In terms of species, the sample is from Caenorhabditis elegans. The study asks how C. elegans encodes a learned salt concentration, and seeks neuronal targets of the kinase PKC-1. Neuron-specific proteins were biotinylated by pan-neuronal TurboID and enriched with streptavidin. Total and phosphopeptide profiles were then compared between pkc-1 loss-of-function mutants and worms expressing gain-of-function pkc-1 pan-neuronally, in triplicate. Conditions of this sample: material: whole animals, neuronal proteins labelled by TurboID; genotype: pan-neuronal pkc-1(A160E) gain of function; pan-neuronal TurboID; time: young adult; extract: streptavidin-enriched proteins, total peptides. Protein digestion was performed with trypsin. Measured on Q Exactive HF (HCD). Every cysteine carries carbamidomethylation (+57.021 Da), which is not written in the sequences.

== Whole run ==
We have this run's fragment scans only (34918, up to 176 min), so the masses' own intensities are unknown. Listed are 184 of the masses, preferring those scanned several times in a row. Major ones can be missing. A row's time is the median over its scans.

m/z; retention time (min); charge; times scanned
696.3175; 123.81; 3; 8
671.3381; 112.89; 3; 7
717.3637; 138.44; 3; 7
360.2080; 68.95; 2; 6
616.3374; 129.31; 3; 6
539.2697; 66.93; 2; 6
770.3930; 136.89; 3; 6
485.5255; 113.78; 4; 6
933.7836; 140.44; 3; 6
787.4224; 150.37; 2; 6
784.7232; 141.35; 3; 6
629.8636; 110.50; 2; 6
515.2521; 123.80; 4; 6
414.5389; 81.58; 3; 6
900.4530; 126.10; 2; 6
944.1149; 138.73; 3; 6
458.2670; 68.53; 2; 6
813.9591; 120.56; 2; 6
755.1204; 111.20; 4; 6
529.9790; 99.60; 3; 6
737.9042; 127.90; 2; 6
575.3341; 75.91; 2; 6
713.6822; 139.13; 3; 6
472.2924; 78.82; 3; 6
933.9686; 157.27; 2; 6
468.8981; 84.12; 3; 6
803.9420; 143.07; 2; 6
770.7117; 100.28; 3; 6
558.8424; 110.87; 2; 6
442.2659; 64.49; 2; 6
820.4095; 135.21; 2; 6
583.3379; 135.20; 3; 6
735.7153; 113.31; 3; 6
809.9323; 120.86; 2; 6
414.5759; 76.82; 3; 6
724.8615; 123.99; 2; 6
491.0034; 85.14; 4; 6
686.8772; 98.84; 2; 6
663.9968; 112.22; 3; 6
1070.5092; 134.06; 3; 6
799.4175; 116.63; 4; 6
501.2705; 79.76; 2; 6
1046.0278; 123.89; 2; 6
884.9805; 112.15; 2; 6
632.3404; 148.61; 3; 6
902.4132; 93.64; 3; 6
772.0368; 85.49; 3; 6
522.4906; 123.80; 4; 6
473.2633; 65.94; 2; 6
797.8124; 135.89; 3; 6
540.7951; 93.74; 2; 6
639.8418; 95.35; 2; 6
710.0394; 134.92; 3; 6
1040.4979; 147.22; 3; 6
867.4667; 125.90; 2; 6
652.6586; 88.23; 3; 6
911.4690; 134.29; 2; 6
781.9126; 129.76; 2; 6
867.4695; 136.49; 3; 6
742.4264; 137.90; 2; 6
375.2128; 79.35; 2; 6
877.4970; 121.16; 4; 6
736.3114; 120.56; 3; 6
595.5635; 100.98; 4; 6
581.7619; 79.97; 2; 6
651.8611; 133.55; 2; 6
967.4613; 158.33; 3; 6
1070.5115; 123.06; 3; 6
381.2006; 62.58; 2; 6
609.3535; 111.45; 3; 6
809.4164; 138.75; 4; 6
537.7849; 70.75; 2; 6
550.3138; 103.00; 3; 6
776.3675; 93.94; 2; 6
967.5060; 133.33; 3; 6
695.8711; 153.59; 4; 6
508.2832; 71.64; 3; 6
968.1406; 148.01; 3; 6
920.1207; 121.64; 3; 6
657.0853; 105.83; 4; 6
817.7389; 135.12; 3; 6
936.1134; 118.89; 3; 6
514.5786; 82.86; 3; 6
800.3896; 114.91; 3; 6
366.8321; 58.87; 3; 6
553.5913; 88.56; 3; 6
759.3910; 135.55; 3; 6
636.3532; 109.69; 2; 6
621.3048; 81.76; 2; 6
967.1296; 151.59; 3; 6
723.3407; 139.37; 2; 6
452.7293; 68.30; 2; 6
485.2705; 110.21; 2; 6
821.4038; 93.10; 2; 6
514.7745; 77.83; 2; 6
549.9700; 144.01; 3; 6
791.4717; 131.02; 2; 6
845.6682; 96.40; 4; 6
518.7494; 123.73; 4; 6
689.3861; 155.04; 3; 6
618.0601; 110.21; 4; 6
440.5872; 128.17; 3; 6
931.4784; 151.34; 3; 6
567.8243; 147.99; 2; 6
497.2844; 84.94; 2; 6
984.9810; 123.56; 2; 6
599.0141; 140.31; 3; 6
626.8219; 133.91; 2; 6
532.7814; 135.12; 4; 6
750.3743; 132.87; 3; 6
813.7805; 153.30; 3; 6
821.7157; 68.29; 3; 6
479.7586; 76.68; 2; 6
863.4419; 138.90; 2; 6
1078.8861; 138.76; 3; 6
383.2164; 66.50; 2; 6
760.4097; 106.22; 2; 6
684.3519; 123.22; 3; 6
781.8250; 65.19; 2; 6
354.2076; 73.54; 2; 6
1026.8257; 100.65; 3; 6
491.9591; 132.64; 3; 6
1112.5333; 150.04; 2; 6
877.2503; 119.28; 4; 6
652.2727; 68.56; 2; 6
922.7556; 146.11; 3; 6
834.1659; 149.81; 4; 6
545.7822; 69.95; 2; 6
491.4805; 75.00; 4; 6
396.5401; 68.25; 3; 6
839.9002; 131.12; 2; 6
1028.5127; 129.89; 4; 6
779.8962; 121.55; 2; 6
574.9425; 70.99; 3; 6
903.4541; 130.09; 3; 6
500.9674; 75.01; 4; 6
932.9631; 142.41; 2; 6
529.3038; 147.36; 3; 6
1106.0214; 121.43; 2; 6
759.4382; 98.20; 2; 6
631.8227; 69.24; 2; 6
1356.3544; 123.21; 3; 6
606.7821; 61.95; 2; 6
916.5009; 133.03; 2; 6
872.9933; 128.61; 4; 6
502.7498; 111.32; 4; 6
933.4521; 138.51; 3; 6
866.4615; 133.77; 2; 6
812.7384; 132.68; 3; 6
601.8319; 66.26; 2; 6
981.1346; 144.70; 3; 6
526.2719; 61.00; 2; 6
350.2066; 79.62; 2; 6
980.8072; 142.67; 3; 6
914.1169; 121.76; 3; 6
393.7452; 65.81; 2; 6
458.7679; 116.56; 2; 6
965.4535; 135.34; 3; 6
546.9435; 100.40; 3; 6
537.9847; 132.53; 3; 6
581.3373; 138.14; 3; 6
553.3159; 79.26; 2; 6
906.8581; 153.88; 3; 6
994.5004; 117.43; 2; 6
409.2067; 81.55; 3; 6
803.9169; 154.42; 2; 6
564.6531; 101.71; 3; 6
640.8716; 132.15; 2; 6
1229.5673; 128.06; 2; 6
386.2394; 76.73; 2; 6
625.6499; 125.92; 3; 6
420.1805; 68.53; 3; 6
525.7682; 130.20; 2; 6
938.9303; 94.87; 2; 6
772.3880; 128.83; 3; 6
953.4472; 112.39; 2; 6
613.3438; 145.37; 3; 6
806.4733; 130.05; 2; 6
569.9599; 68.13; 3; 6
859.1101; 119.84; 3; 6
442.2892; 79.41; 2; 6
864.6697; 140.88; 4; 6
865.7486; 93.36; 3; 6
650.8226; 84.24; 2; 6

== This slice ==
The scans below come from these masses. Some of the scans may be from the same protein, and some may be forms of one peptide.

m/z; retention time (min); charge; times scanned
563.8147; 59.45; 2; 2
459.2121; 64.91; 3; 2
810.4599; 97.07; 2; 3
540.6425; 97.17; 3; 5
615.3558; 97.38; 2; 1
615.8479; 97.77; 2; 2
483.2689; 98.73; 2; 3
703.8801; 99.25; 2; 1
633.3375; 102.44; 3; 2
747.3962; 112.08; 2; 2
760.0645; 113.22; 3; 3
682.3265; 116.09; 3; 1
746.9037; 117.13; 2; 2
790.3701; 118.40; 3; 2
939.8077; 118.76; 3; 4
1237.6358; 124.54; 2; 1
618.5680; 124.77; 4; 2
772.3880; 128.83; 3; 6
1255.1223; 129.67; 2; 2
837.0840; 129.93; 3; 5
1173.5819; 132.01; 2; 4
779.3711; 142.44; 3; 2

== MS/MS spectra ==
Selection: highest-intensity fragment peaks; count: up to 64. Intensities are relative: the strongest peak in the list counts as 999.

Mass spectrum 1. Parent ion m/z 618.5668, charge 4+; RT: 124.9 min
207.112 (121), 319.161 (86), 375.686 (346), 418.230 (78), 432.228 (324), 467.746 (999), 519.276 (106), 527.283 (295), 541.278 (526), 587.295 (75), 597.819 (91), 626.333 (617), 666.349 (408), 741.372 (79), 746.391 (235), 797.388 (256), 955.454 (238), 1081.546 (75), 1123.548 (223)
Peak assignments:
ion	m/z
y3	319.161
b6(2+)	375.686
b7(2+)	432.228
b8(2+)	467.746
y5	519.276
b9(2+)	541.278
b10(2+)	597.819
b11(2+)	626.333
y6	666.349
y7	797.388
y9	955.454
b9	1081.546
y11	1123.548
ID: RLNDHNIAFIGPPASAMFSLGDK (confidence 99%)
Protein: Acetyl-CoA carboxylase (pod-2, H2L0M0)

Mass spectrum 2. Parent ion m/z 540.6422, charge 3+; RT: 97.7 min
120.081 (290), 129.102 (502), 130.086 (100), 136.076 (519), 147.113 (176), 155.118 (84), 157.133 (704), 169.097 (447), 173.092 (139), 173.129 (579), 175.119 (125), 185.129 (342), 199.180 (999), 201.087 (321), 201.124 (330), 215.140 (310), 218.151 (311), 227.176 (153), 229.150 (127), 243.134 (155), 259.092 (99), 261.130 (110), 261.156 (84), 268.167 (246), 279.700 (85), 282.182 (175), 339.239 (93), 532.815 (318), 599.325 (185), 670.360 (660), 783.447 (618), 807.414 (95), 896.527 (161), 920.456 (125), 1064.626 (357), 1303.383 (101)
Peak assignments:
ion	m/z
y1	175.119
a2	199.180
b2	227.176
PAI internal	282.182
y10(2+)	532.815
y5	599.325
y6	670.360
y7	783.447
y8	896.527
y10	1064.626
ID: IIEEAPAIIASSHIR (confidence 99%)
Protein: Acetyl-CoA carboxylase (pod-2, H2L0M0)

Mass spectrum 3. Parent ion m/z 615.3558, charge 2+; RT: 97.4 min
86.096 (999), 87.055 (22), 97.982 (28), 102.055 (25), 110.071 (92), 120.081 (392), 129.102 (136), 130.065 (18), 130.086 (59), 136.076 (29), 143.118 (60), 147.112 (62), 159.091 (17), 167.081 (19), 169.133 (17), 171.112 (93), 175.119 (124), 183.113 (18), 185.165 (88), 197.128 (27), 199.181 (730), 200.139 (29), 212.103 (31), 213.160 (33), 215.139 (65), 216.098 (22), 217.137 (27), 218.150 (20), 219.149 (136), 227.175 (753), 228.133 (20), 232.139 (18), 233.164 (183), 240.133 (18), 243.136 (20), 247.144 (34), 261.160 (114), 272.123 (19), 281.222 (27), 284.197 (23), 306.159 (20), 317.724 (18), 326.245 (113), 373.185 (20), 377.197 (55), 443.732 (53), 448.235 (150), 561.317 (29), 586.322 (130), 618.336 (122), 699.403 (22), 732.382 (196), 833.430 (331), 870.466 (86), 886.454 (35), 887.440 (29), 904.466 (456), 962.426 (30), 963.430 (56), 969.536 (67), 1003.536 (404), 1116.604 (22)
Peak assignments:
ion	m/z
imm. L/I	86.096
imm. N	87.055
VA-CO internal	143.118
VA internal	171.112
y1	175.119
LV-CO internal	185.165
a2	199.181
LV internal	213.160
TN internal	216.098
b2	227.175
LVA internal	284.197
y2	306.159
b3	326.245
y3	377.197
y9-H2O(2+)	443.732
y4	448.235
y5	561.317
y6	618.336
y7	732.382
y8	833.430
y9-H2O	886.454
y9-NH3	887.440
y9	904.466
y10	1003.536
ID: LLVATNGIAAMR (confidence 99%)
Protein: Acetyl-CoA carboxylase (pod-2, H2L0M0)

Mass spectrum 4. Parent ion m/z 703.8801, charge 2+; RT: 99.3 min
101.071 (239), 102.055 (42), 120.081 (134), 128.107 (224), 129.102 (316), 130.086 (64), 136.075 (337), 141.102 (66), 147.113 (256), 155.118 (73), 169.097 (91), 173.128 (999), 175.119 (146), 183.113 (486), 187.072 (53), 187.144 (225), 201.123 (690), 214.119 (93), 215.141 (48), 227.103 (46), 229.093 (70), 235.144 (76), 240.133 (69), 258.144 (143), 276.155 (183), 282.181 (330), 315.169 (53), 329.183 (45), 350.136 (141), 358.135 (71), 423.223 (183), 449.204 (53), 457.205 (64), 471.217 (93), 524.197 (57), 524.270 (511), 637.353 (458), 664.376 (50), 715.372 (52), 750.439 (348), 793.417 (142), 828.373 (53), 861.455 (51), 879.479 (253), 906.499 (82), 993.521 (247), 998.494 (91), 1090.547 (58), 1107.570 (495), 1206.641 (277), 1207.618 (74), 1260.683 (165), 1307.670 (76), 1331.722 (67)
Peak assignments:
ion	m/z
imm. E	102.055
imm. F	120.081
y1-H2O	129.102
y1-NH3	130.086
y1	147.113
a2	173.128
b2-H2O	183.113
IT-CO internal	187.144
b2	201.123
VN internal	214.119
IT internal	215.141
NN internal	229.093
y2-H2O	258.144
y2	276.155
b3-H2O	282.181
TVN internal	315.169
NNE internal	358.135
y3	423.223
VNNE internal	457.205
NNEI internal	471.217
y4	524.270
y5	637.353
y6	750.439
y7	879.479
y8	993.521
y9-NH3	1090.547
y9	1107.570
y10	1206.641
y11	1307.670
ID: VTVNNEIITFEK (confidence 99%)
Protein: Acetyl-CoA carboxylase (pod-2, H2L0M0)
Probably co-isolated: LSQGEYVAPEKIENIYVR/3 at m/z 703.37, with y1 175.119, b3 329.183, y5 664.376, y6 793.417, y7 906.499, y11 1331.722

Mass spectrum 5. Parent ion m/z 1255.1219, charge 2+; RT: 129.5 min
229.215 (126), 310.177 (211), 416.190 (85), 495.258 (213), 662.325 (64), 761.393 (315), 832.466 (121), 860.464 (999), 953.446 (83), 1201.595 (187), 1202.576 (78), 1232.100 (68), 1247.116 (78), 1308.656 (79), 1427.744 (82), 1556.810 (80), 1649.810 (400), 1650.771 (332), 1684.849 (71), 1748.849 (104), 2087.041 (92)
Peak assignments:
ion	m/z
y2	310.177
b4	416.190
y4	495.258
b6	662.325
b7	761.393
a8	832.466
b8	860.464
y8	953.446
b11	1201.595
y11	1308.656
b13	1427.744
b14	1556.810
y14	1649.810
b15	1684.849
y15	1748.849
ID: SRGDFVVVPEDLLEQACVANYK (confidence 90%)
Protein: Acetyl-CoA carboxylase (pod-2, H2L0M0)

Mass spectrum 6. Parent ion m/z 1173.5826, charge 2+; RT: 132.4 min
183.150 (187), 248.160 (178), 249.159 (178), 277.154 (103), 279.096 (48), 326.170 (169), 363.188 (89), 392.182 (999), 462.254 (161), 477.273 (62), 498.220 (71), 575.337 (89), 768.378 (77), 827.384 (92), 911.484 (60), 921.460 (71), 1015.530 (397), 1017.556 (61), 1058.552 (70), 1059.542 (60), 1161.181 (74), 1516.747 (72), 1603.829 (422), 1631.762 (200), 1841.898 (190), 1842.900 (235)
Peak assignments:
ion	m/z
y2	248.160
a2	249.159
b2	277.154
YD internal	279.096
DLP internal	326.170
y3	363.188
b3	392.182
y4	462.254
PIDGD internal	498.220
y5	575.337
y17(2+)	921.460
y9	1015.530
y14	1516.747
y15	1631.762
y17	1841.898
y17+i	1842.900
ID: LYDLPIDGDSELPDEVLVDTK (confidence 99%)
Protein: Acetyl-CoA carboxylase (pod-2, H2L0M0)

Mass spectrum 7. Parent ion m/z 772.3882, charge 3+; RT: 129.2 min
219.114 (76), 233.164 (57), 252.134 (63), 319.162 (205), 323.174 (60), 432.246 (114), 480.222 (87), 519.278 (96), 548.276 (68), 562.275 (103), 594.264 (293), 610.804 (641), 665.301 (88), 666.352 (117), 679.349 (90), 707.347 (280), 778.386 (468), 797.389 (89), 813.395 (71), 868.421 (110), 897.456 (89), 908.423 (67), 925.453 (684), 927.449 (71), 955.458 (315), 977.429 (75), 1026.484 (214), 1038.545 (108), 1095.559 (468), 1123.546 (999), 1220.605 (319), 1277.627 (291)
Compared with scan 1, the neutral mass is about 156.10 Da lighter. Recurring here: that scan's y3, y5, y6, y7, y9 and y11. Shifted by that mass, divided by the ion's charge: scan 1's b9 to 925.453 (b8 here), b11(2+) to 548.276 (b10(2+) here).
Peak assignments:
ion	m/z
AF internal	219.114
GPP internal	252.134
y3	319.162
GPPA internal	323.174
y4	432.246
b4	480.222
y5	519.278
b10(2+)	548.276
y11(2+)	562.275
b5	594.264
y12(2+)	610.804
y6	666.352
a6	679.349
b6	707.347
b7	778.386
y7	797.389
y8	868.421
a8	897.456
b8-NH3	908.423
b8	925.453
y9	955.458
y10	1026.484
b9	1038.545
b10	1095.559
y11	1123.546
y12	1220.605
y13	1277.627
ID: LNDHNIAFIGPPASAMFSLGDK (confidence 99%)
Protein: Acetyl-CoA carboxylase (pod-2, H2L0M0)

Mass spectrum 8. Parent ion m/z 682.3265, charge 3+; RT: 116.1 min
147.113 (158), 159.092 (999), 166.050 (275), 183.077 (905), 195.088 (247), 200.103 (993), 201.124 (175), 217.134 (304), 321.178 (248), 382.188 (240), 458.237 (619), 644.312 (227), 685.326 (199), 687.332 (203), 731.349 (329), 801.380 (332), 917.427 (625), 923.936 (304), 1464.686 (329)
Peak assignments:
ion	m/z
y1	147.113
imm. W	159.092
b2-NH3	183.077
HG internal	195.088
b2	200.103
y3	321.178
PFH internal	382.188
y4	458.237
y5	644.312
y6	731.349
y13(2+)	801.380
y7	917.427
y12	1464.686
ID: AQPFHGTFLEWSWHSSK (confidence 99%)
Protein: Acetyl-CoA carboxylase (pod-2, H2L0M0)

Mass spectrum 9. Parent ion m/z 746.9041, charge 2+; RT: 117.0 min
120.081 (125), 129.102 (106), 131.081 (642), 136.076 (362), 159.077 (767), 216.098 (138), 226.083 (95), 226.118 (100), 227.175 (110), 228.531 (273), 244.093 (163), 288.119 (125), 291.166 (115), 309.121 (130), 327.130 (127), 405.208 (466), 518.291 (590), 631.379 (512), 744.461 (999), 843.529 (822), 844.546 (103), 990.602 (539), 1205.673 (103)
Peak assignments:
ion	m/z
imm. F	120.081
y1-H2O	129.102
a2	131.081
b2	159.077
NT internal	216.098
EN-H2O internal	226.083
II internal	227.175
EN internal	244.093
b3	288.119
y3	291.166
y4	405.208
y5	518.291
y6	631.379
y7	744.461
y8	843.529
y9	990.602
y11	1205.673
ID: SAENTFVIILNGSK (confidence 99%)
Protein: Acetyl-CoA carboxylase (pod-2, H2L0M0)

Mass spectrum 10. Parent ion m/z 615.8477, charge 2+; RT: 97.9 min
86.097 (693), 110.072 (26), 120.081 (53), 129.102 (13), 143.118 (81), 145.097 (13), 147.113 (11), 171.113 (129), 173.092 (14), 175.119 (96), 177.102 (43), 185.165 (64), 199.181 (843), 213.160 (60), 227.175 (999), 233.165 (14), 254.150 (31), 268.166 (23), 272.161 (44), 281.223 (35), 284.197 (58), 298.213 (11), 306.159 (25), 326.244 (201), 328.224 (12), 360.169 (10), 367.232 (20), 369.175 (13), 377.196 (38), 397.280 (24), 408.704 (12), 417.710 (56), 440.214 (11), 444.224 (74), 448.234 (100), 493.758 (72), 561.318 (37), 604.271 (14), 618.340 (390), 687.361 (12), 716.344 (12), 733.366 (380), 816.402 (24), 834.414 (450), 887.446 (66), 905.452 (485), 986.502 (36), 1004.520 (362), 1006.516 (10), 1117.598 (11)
Peak assignments:
ion	m/z
imm. L/I	86.097
y1-H2O	129.102
VA-CO internal	143.118
y1	147.113
VA internal	171.113
LV-CO internal	185.165
a2	199.181
LV internal	213.160
b2	227.175
LVA internal	284.197
b3	326.244
b4	397.280
y8(2+)	417.710
y8	834.414
y9	905.452
y10	1004.520
y11	1117.598
ID: ILVANNGLAAM(ox)K (confidence 90%)
Protein: a variant or close relative of Acetyl-CoA carboxylase (pod-2, H2L0M0)

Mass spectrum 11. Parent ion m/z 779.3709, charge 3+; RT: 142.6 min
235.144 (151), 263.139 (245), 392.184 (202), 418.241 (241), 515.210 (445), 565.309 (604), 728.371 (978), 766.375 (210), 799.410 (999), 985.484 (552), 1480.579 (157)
Peak assignments:
ion	m/z
a2	235.144
b2	263.139
b3	392.184
y4	418.241
PSSQD internal	515.210
y5	565.309
y6	728.371
b6	766.375
y7	799.410
y8	985.484
ID: VYEINFPSSQDAWAYFSVGR (confidence 90%)
Protein: Acetyl-CoA carboxylase (pod-2, H2L0M0)

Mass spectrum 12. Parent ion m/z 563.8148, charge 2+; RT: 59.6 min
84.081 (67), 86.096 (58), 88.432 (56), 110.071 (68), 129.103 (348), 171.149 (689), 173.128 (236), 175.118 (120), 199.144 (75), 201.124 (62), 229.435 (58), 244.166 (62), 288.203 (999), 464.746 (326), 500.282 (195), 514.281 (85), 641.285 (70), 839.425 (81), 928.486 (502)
Peak assignments:
ion	m/z
imm. K-NH3	84.081
imm. L/I	86.096
a2	171.149
y1	175.118
b2	199.144
y2	288.203
y8(2+)	464.746
y4	500.282
y9(2+)	514.281
b8	839.425
y8	928.486
ID: VVN(deam)GQKPDIR (confidence 90%)
Protein: Acetyl-CoA carboxylase (pod-2, H2L0M0)

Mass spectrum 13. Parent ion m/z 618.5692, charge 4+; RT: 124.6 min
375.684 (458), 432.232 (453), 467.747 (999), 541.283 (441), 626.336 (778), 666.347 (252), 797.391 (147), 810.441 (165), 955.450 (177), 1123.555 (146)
The same precursor as scan 1 and at about the same time. The peaks in common include scan 1's b7(2+), b8(2+), b9(2+), b11(2+), y6, y7, y9 and y11.
Peak assignments:
ion	m/z
b6(2+)	375.684
b7(2+)	432.232
b8(2+)	467.747
b9(2+)	541.283
b11(2+)	626.336
y6	666.347
y7	797.391
y9	955.450
y11	1123.555
ID: RLNDHNIAFIGPPASAMFSLGDK (confidence 90%)
Protein: Acetyl-CoA carboxylase (pod-2, H2L0M0)

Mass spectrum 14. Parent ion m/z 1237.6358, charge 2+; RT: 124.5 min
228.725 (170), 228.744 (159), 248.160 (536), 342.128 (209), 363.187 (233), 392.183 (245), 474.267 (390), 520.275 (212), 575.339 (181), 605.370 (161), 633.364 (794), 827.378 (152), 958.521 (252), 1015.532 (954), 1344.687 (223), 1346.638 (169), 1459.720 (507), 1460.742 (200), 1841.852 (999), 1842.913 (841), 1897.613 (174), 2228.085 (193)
Compared with scan 6, the neutral mass is about 128.11 Da heavier. The peaks in common include scan 6's y2, y3 and y5. Moved by the same mass: that scan's b3 to 520.275 (b4 here).
Peak assignments:
ion	m/z
y2	248.160
PDE internal	342.128
y3	363.187
LYD internal	392.183
b4	520.275
y5	575.339
b5	633.364
b8	958.521
y12	1344.687
b12	1346.638
b13	1459.720
ID: KLYDLPIDGDSELPDEVLVDTK (confidence 90%)
Protein: Acetyl-CoA carboxylase (pod-2, H2L0M0)

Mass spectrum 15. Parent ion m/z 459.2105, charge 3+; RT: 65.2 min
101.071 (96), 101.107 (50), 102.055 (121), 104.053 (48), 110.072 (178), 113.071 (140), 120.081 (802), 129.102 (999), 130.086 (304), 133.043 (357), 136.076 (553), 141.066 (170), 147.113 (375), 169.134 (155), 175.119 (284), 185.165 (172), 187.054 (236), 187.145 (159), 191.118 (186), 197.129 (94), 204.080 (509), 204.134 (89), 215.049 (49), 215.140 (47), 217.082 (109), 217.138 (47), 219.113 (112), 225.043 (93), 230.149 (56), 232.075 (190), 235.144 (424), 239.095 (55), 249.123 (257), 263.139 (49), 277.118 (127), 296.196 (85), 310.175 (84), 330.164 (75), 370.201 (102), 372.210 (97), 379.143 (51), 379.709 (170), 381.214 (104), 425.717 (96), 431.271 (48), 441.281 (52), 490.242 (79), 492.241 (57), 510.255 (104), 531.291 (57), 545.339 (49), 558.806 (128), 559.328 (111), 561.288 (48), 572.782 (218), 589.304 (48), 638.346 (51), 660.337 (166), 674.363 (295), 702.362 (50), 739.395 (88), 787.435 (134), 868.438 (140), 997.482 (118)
Peak assignments:
ion	m/z
imm. K	101.107
imm. E	102.055
imm. F	120.081
y1-H2O	129.102
y1-NH3	130.086
a1	133.043
imm. Y	136.076
y1	147.113
AF-CO internal	191.118
a2	204.080
AF internal	219.113
TK internal	230.149
b2	232.075
FE-CO internal	249.123
FE internal	277.118
y2	310.175
y6(2+)	370.201
b3	379.143
y3	381.214
y7-H2O(2+)	425.717
y8-H2O(2+)	490.242
y4-H2O	492.241
y4	510.255
y9(2+)	572.782
y5	638.346
y6	739.395
y7	868.438
y8	997.482
ID: CAFEETKEAYK (confidence 99%)
Protein: Acetyl-CoA carboxylase (pod-2, H2L0M0)

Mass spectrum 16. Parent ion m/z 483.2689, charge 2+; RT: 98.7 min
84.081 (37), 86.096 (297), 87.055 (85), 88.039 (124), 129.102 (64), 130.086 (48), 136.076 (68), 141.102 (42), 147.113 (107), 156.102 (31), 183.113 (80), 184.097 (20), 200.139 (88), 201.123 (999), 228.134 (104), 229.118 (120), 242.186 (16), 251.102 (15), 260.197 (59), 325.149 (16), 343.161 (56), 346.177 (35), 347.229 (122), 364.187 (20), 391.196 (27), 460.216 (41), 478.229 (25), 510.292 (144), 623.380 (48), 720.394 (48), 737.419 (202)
Peak assignments:
ion	m/z
imm. K-NH3	84.081
imm. L/I	86.096
imm. N	87.055
a1	88.039
y1-H2O	129.102
y1-NH3	130.086
imm. Y	136.076
y1	147.113
LN-CO internal	200.139
a2	201.123
LN internal	228.134
b2	229.118
y2-H2O	242.186
YS internal	251.102
y2	260.197
b3-H2O	325.149
b3	343.161
IYS-H2O internal	346.177
y3	347.229
IYS internal	364.187
NIY internal	391.196
NIYS internal	478.229
y4	510.292
y5	623.380
y6-NH3	720.394
y6	737.419
ID: DLNIYSLK (confidence 99%)
Protein: Acetyl-CoA carboxylase (pod-2, H2L0M0)

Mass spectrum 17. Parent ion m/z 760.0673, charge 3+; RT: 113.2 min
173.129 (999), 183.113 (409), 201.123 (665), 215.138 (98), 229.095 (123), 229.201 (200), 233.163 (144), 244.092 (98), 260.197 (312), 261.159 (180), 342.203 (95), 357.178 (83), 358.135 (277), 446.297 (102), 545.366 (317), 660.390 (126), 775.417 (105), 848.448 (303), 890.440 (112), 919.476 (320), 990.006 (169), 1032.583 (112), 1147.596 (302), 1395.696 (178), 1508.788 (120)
Relative to scan 4, this peptide measures about 871.43 Da heavier. Recurring here: scan 4's b2. Moved by the same mass: that scan's y2 to 1147.596 (y10 here), y4 to 1395.696 (y12 here), y5 to 1508.788 (y13 here).
Peak assignments:
ion	m/z
a2	173.129
b2-H2O	183.113
b2	201.123
y4-NH3(2+)	215.138
NN internal	229.095
NE internal	244.092
y2	260.197
NEI internal	357.178
NNE internal	358.135
y4	446.297
y5	545.366
y6	660.390
y7	775.417
y8	890.440
y17(2+)	990.006
y10	1147.596
y12	1395.696
y13	1508.788
ID: VTVNNEIITFEKDN(deam)DVSVLK (confidence 99%)
Protein: Acetyl-CoA carboxylase (pod-2, H2L0M0)

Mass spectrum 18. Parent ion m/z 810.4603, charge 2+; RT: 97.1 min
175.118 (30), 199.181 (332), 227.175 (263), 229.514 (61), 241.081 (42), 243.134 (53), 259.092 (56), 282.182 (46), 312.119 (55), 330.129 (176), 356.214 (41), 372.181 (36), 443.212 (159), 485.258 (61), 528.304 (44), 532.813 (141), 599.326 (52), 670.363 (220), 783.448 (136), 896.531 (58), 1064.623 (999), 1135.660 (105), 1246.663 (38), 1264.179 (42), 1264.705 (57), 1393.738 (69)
Same neutral mass as scan 2, in a different charge state. Shared peaks include scan 2's b2, y1, y5, y6, y7, y8, y10 and y10(2+).
Peak assignments:
ion	m/z
y1	175.118
a2	199.181
b2	227.175
EE-H2O internal	241.081
IE internal	243.134
EE internal	259.092
PAI internal	282.182
EEA-H2O internal	312.119
EEA internal	330.129
b3	356.214
IEEA internal	443.212
b4	485.258
y10(2+)	532.813
y5	599.326
y6	670.363
y7	783.448
y8	896.531
y10	1064.623
y11	1135.660
y12	1264.705
y13	1393.738
ID: IIEEAPAIIASSHIR (confidence 99%)
Protein: Acetyl-CoA carboxylase (pod-2, H2L0M0)

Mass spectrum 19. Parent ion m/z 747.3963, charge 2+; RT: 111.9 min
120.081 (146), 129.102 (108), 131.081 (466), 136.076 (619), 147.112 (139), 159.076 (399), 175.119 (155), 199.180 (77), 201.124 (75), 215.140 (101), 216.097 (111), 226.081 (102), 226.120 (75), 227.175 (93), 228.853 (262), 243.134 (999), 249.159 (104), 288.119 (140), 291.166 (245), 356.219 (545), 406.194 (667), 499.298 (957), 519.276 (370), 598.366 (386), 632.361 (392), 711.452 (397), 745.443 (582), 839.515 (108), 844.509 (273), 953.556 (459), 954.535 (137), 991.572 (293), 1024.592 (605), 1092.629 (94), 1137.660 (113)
Compared with scan 9, the neutral mass is about 0.98 Da heavier. Shared peaks include scan 9's b2, b3 and y3. Moved by the same mass: that scan's y4 to 406.194, y5 to 519.276, y6 to 632.361, y7 to 745.443, y8 to 844.509.
Peak assignments:
ion	m/z
imm. F	120.081
y1-H2O	129.102
a2	131.081
y1	147.112
b2	159.076
b3	288.119
y3	291.166
y4	406.194
y5	519.276
y6	632.361
y7	745.443
y8	844.509
y9	991.572
y10	1092.629
ID: SAENTFVIILN(deam)GSK (confidence 99%)
Protein: Acetyl-CoA carboxylase (pod-2, H2L0M0)

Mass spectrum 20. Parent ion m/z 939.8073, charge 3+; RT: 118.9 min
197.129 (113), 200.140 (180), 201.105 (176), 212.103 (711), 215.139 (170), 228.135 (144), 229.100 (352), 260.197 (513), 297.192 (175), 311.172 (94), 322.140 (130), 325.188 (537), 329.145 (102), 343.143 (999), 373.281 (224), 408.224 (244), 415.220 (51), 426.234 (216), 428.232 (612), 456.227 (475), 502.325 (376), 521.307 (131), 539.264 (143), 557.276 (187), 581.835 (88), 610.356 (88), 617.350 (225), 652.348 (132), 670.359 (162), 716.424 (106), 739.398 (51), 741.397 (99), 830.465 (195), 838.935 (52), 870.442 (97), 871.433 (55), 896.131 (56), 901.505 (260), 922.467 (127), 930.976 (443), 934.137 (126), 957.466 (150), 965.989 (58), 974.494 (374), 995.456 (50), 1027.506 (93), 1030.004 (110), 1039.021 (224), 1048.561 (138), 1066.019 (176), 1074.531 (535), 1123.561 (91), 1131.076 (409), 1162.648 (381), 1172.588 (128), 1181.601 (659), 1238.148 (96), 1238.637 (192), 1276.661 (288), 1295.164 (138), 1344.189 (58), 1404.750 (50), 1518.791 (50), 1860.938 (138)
Peak assignments:
ion	m/z
IT-H2O internal	197.129
NI-CO internal	200.140
a2	201.105
PN internal	212.103
IT internal	215.139
NI internal	228.135
b2	229.100
y2	260.197
PNI internal	325.188
NVD internal	329.145
b3	343.143
y3	373.281
TLAE internal	415.220
PNIT internal	426.234
a4	428.232
b4	456.227
y4	502.325
b5-H2O	539.264
b5	557.276
PNITLA internal	610.356
y5	617.350
b6-H2O	652.348
b6	670.359
y6	716.424
b7	741.397
y7	830.465
y15(2+)	838.935
b8	870.442
y25(3+)	896.131
y8	901.505
y17-NH3(2+)	922.467
y17(2+)	930.976
precursor-NH3(3+)	934.137
b9	957.466
y18-NH3(2+)	965.989
y18(2+)	974.494
y19-H2O(2+)	1030.004
y19(2+)	1039.021
y9	1048.561
y20-NH3(2+)	1066.019
y20(2+)	1074.531
y21(2+)	1131.076
y22-H2O(2+)	1172.588
y22(2+)	1181.601
y23(2+)	1238.148
y11	1276.661
y24(2+)	1295.164
y12	1404.750
y13	1518.791
y17	1860.938
ID: MPNITLAESPSGTNKNNFANVDEILK (confidence 99%)
Protein: Acetyl-CoA carboxylase (pod-2, H2L0M0)

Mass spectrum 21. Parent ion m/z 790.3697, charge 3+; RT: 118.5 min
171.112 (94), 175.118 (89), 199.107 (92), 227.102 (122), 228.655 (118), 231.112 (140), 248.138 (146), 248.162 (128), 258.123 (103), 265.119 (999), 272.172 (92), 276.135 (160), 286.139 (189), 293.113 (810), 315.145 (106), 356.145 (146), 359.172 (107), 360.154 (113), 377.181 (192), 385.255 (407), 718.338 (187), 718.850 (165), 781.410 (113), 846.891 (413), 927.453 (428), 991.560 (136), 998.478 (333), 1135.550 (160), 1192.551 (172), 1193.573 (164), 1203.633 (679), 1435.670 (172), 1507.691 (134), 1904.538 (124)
Peak assignments:
ion	m/z
AV internal	171.112
y1	175.118
WA internal	258.123
a2	265.119
y2	272.172
VDA internal	286.139
b2	293.113
WAG internal	315.145
y3	385.255
y13(2+)	718.338
y15(2+)	846.891
y8	927.453
y9	998.478
y10	1135.550
y13	1435.670
ID: YEVDAVWAGWGHASENPDLPR (confidence 99%)
Protein: Acetyl-CoA carboxylase (pod-2, H2L0M0)

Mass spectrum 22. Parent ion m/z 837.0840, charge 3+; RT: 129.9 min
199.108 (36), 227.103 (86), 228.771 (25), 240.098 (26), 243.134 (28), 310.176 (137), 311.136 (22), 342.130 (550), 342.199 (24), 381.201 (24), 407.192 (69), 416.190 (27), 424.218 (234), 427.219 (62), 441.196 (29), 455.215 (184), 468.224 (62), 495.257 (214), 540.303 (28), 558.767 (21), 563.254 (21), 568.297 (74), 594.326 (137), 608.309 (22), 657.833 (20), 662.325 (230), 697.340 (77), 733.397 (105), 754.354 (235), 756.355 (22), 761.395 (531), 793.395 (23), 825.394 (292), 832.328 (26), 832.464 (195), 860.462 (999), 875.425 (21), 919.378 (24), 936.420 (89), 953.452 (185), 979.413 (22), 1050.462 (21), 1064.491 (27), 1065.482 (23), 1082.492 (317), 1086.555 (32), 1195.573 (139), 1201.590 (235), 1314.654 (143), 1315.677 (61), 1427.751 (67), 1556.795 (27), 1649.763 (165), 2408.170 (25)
Same neutral mass as scan 5, at another charge and at about the same time. The peaks in common include scan 5's b7, b8, b11, b13, b14, y2, y4 and y8.
Peak assignments:
ion	m/z
PE-CO internal	199.108
PE internal	227.103
LE internal	243.134
y2	310.176
PED internal	342.130
b7(2+)	381.201
y3-NH3	407.192
b4	416.190
y3	424.218
VPED internal	441.196
PEDL internal	455.215
y4	495.257
b5	563.254
PEDLL internal	568.297
y5	594.326
b12(2+)	657.833
b6	662.325
PEDLLE internal	697.340
a7	733.397
y6	754.354
b7	761.395
y7	825.394
a8	832.464
b8	860.462
y8-NH3	936.420
y8	953.452
y9-H2O	1064.491
y9	1082.492
b10	1086.555
y10	1195.573
b11	1201.590
b12	1314.654
b13	1427.751
b14	1556.795
ID: SRGDFVVVPEDLLEQACVANYK (confidence 99%)
Protein: Acetyl-CoA carboxylase (pod-2, H2L0M0)

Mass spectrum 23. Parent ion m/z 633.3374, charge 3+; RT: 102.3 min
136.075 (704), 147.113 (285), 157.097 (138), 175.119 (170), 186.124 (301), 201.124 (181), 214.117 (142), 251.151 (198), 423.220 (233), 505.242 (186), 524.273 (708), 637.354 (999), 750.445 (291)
Against scan 4, the neutral mass is about 491.24 Da heavier. Shared peaks include that scan's y1, y3, y4, y5 and y6.
Peak assignments:
ion	m/z
imm. Y	136.075
y1	147.113
VN-CO internal	186.124
VT internal	201.124
VN internal	214.117
y3	423.220
y4	524.273
y5	637.354
y6	750.445
ID: EAYKVTVNNEIITFEK (confidence 90%)
Protein: Acetyl-CoA carboxylase (pod-2, H2L0M0)

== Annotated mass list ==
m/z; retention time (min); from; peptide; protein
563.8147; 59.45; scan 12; VVN(deam)GQKPDIR; pod-2
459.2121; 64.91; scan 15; CAFEETKEAYK; pod-2
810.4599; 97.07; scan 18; IIEEAPAIIASSHIR; pod-2
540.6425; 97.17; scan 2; IIEEAPAIIASSHIR; pod-2
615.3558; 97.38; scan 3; LLVATNGIAAMR; pod-2
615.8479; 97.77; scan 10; ILVANNGLAAM(ox)K; a variant or close relative of pod-2
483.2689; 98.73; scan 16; DLNIYSLK; pod-2
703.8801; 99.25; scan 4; VTVNNEIITFEK; pod-2
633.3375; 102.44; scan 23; EAYKVTVNNEIITFEK; pod-2
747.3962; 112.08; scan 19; SAENTFVIILN(deam)GSK; pod-2
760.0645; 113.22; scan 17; VTVNNEIITFEKDN(deam)DVSVLK; pod-2
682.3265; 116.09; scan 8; AQPFHGTFLEWSWHSSK; pod-2
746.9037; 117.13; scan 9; SAENTFVIILNGSK; pod-2
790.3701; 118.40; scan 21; YEVDAVWAGWGHASENPDLPR; pod-2
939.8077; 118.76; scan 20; MPNITLAESPSGTNKNNFANVDEILK; pod-2
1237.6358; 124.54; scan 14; KLYDLPIDGDSELPDEVLVDTK; pod-2
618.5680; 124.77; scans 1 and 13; RLNDHNIAFIGPPASAMFSLGDK; pod-2
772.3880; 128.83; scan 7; LNDHNIAFIGPPASAMFSLGDK; pod-2
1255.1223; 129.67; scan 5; SRGDFVVVPEDLLEQACVANYK; pod-2
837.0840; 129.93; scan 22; SRGDFVVVPEDLLEQACVANYK; pod-2
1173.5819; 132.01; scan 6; LYDLPIDGDSELPDEVLVDTK; pod-2
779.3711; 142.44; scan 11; VYEINFPSSQDAWAYFSVGR; pod-2

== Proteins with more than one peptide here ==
- Scans 1, 2, 3, 4, 5, 6, 7, 8, 9, 10, 11, 12, 13, 14, 15, 16, 17, 18, 19, 20, 21, 22 and 23: 19 peptides of Acetyl-CoA carboxylase (pod-2, H2L0M0) or of its close relatives.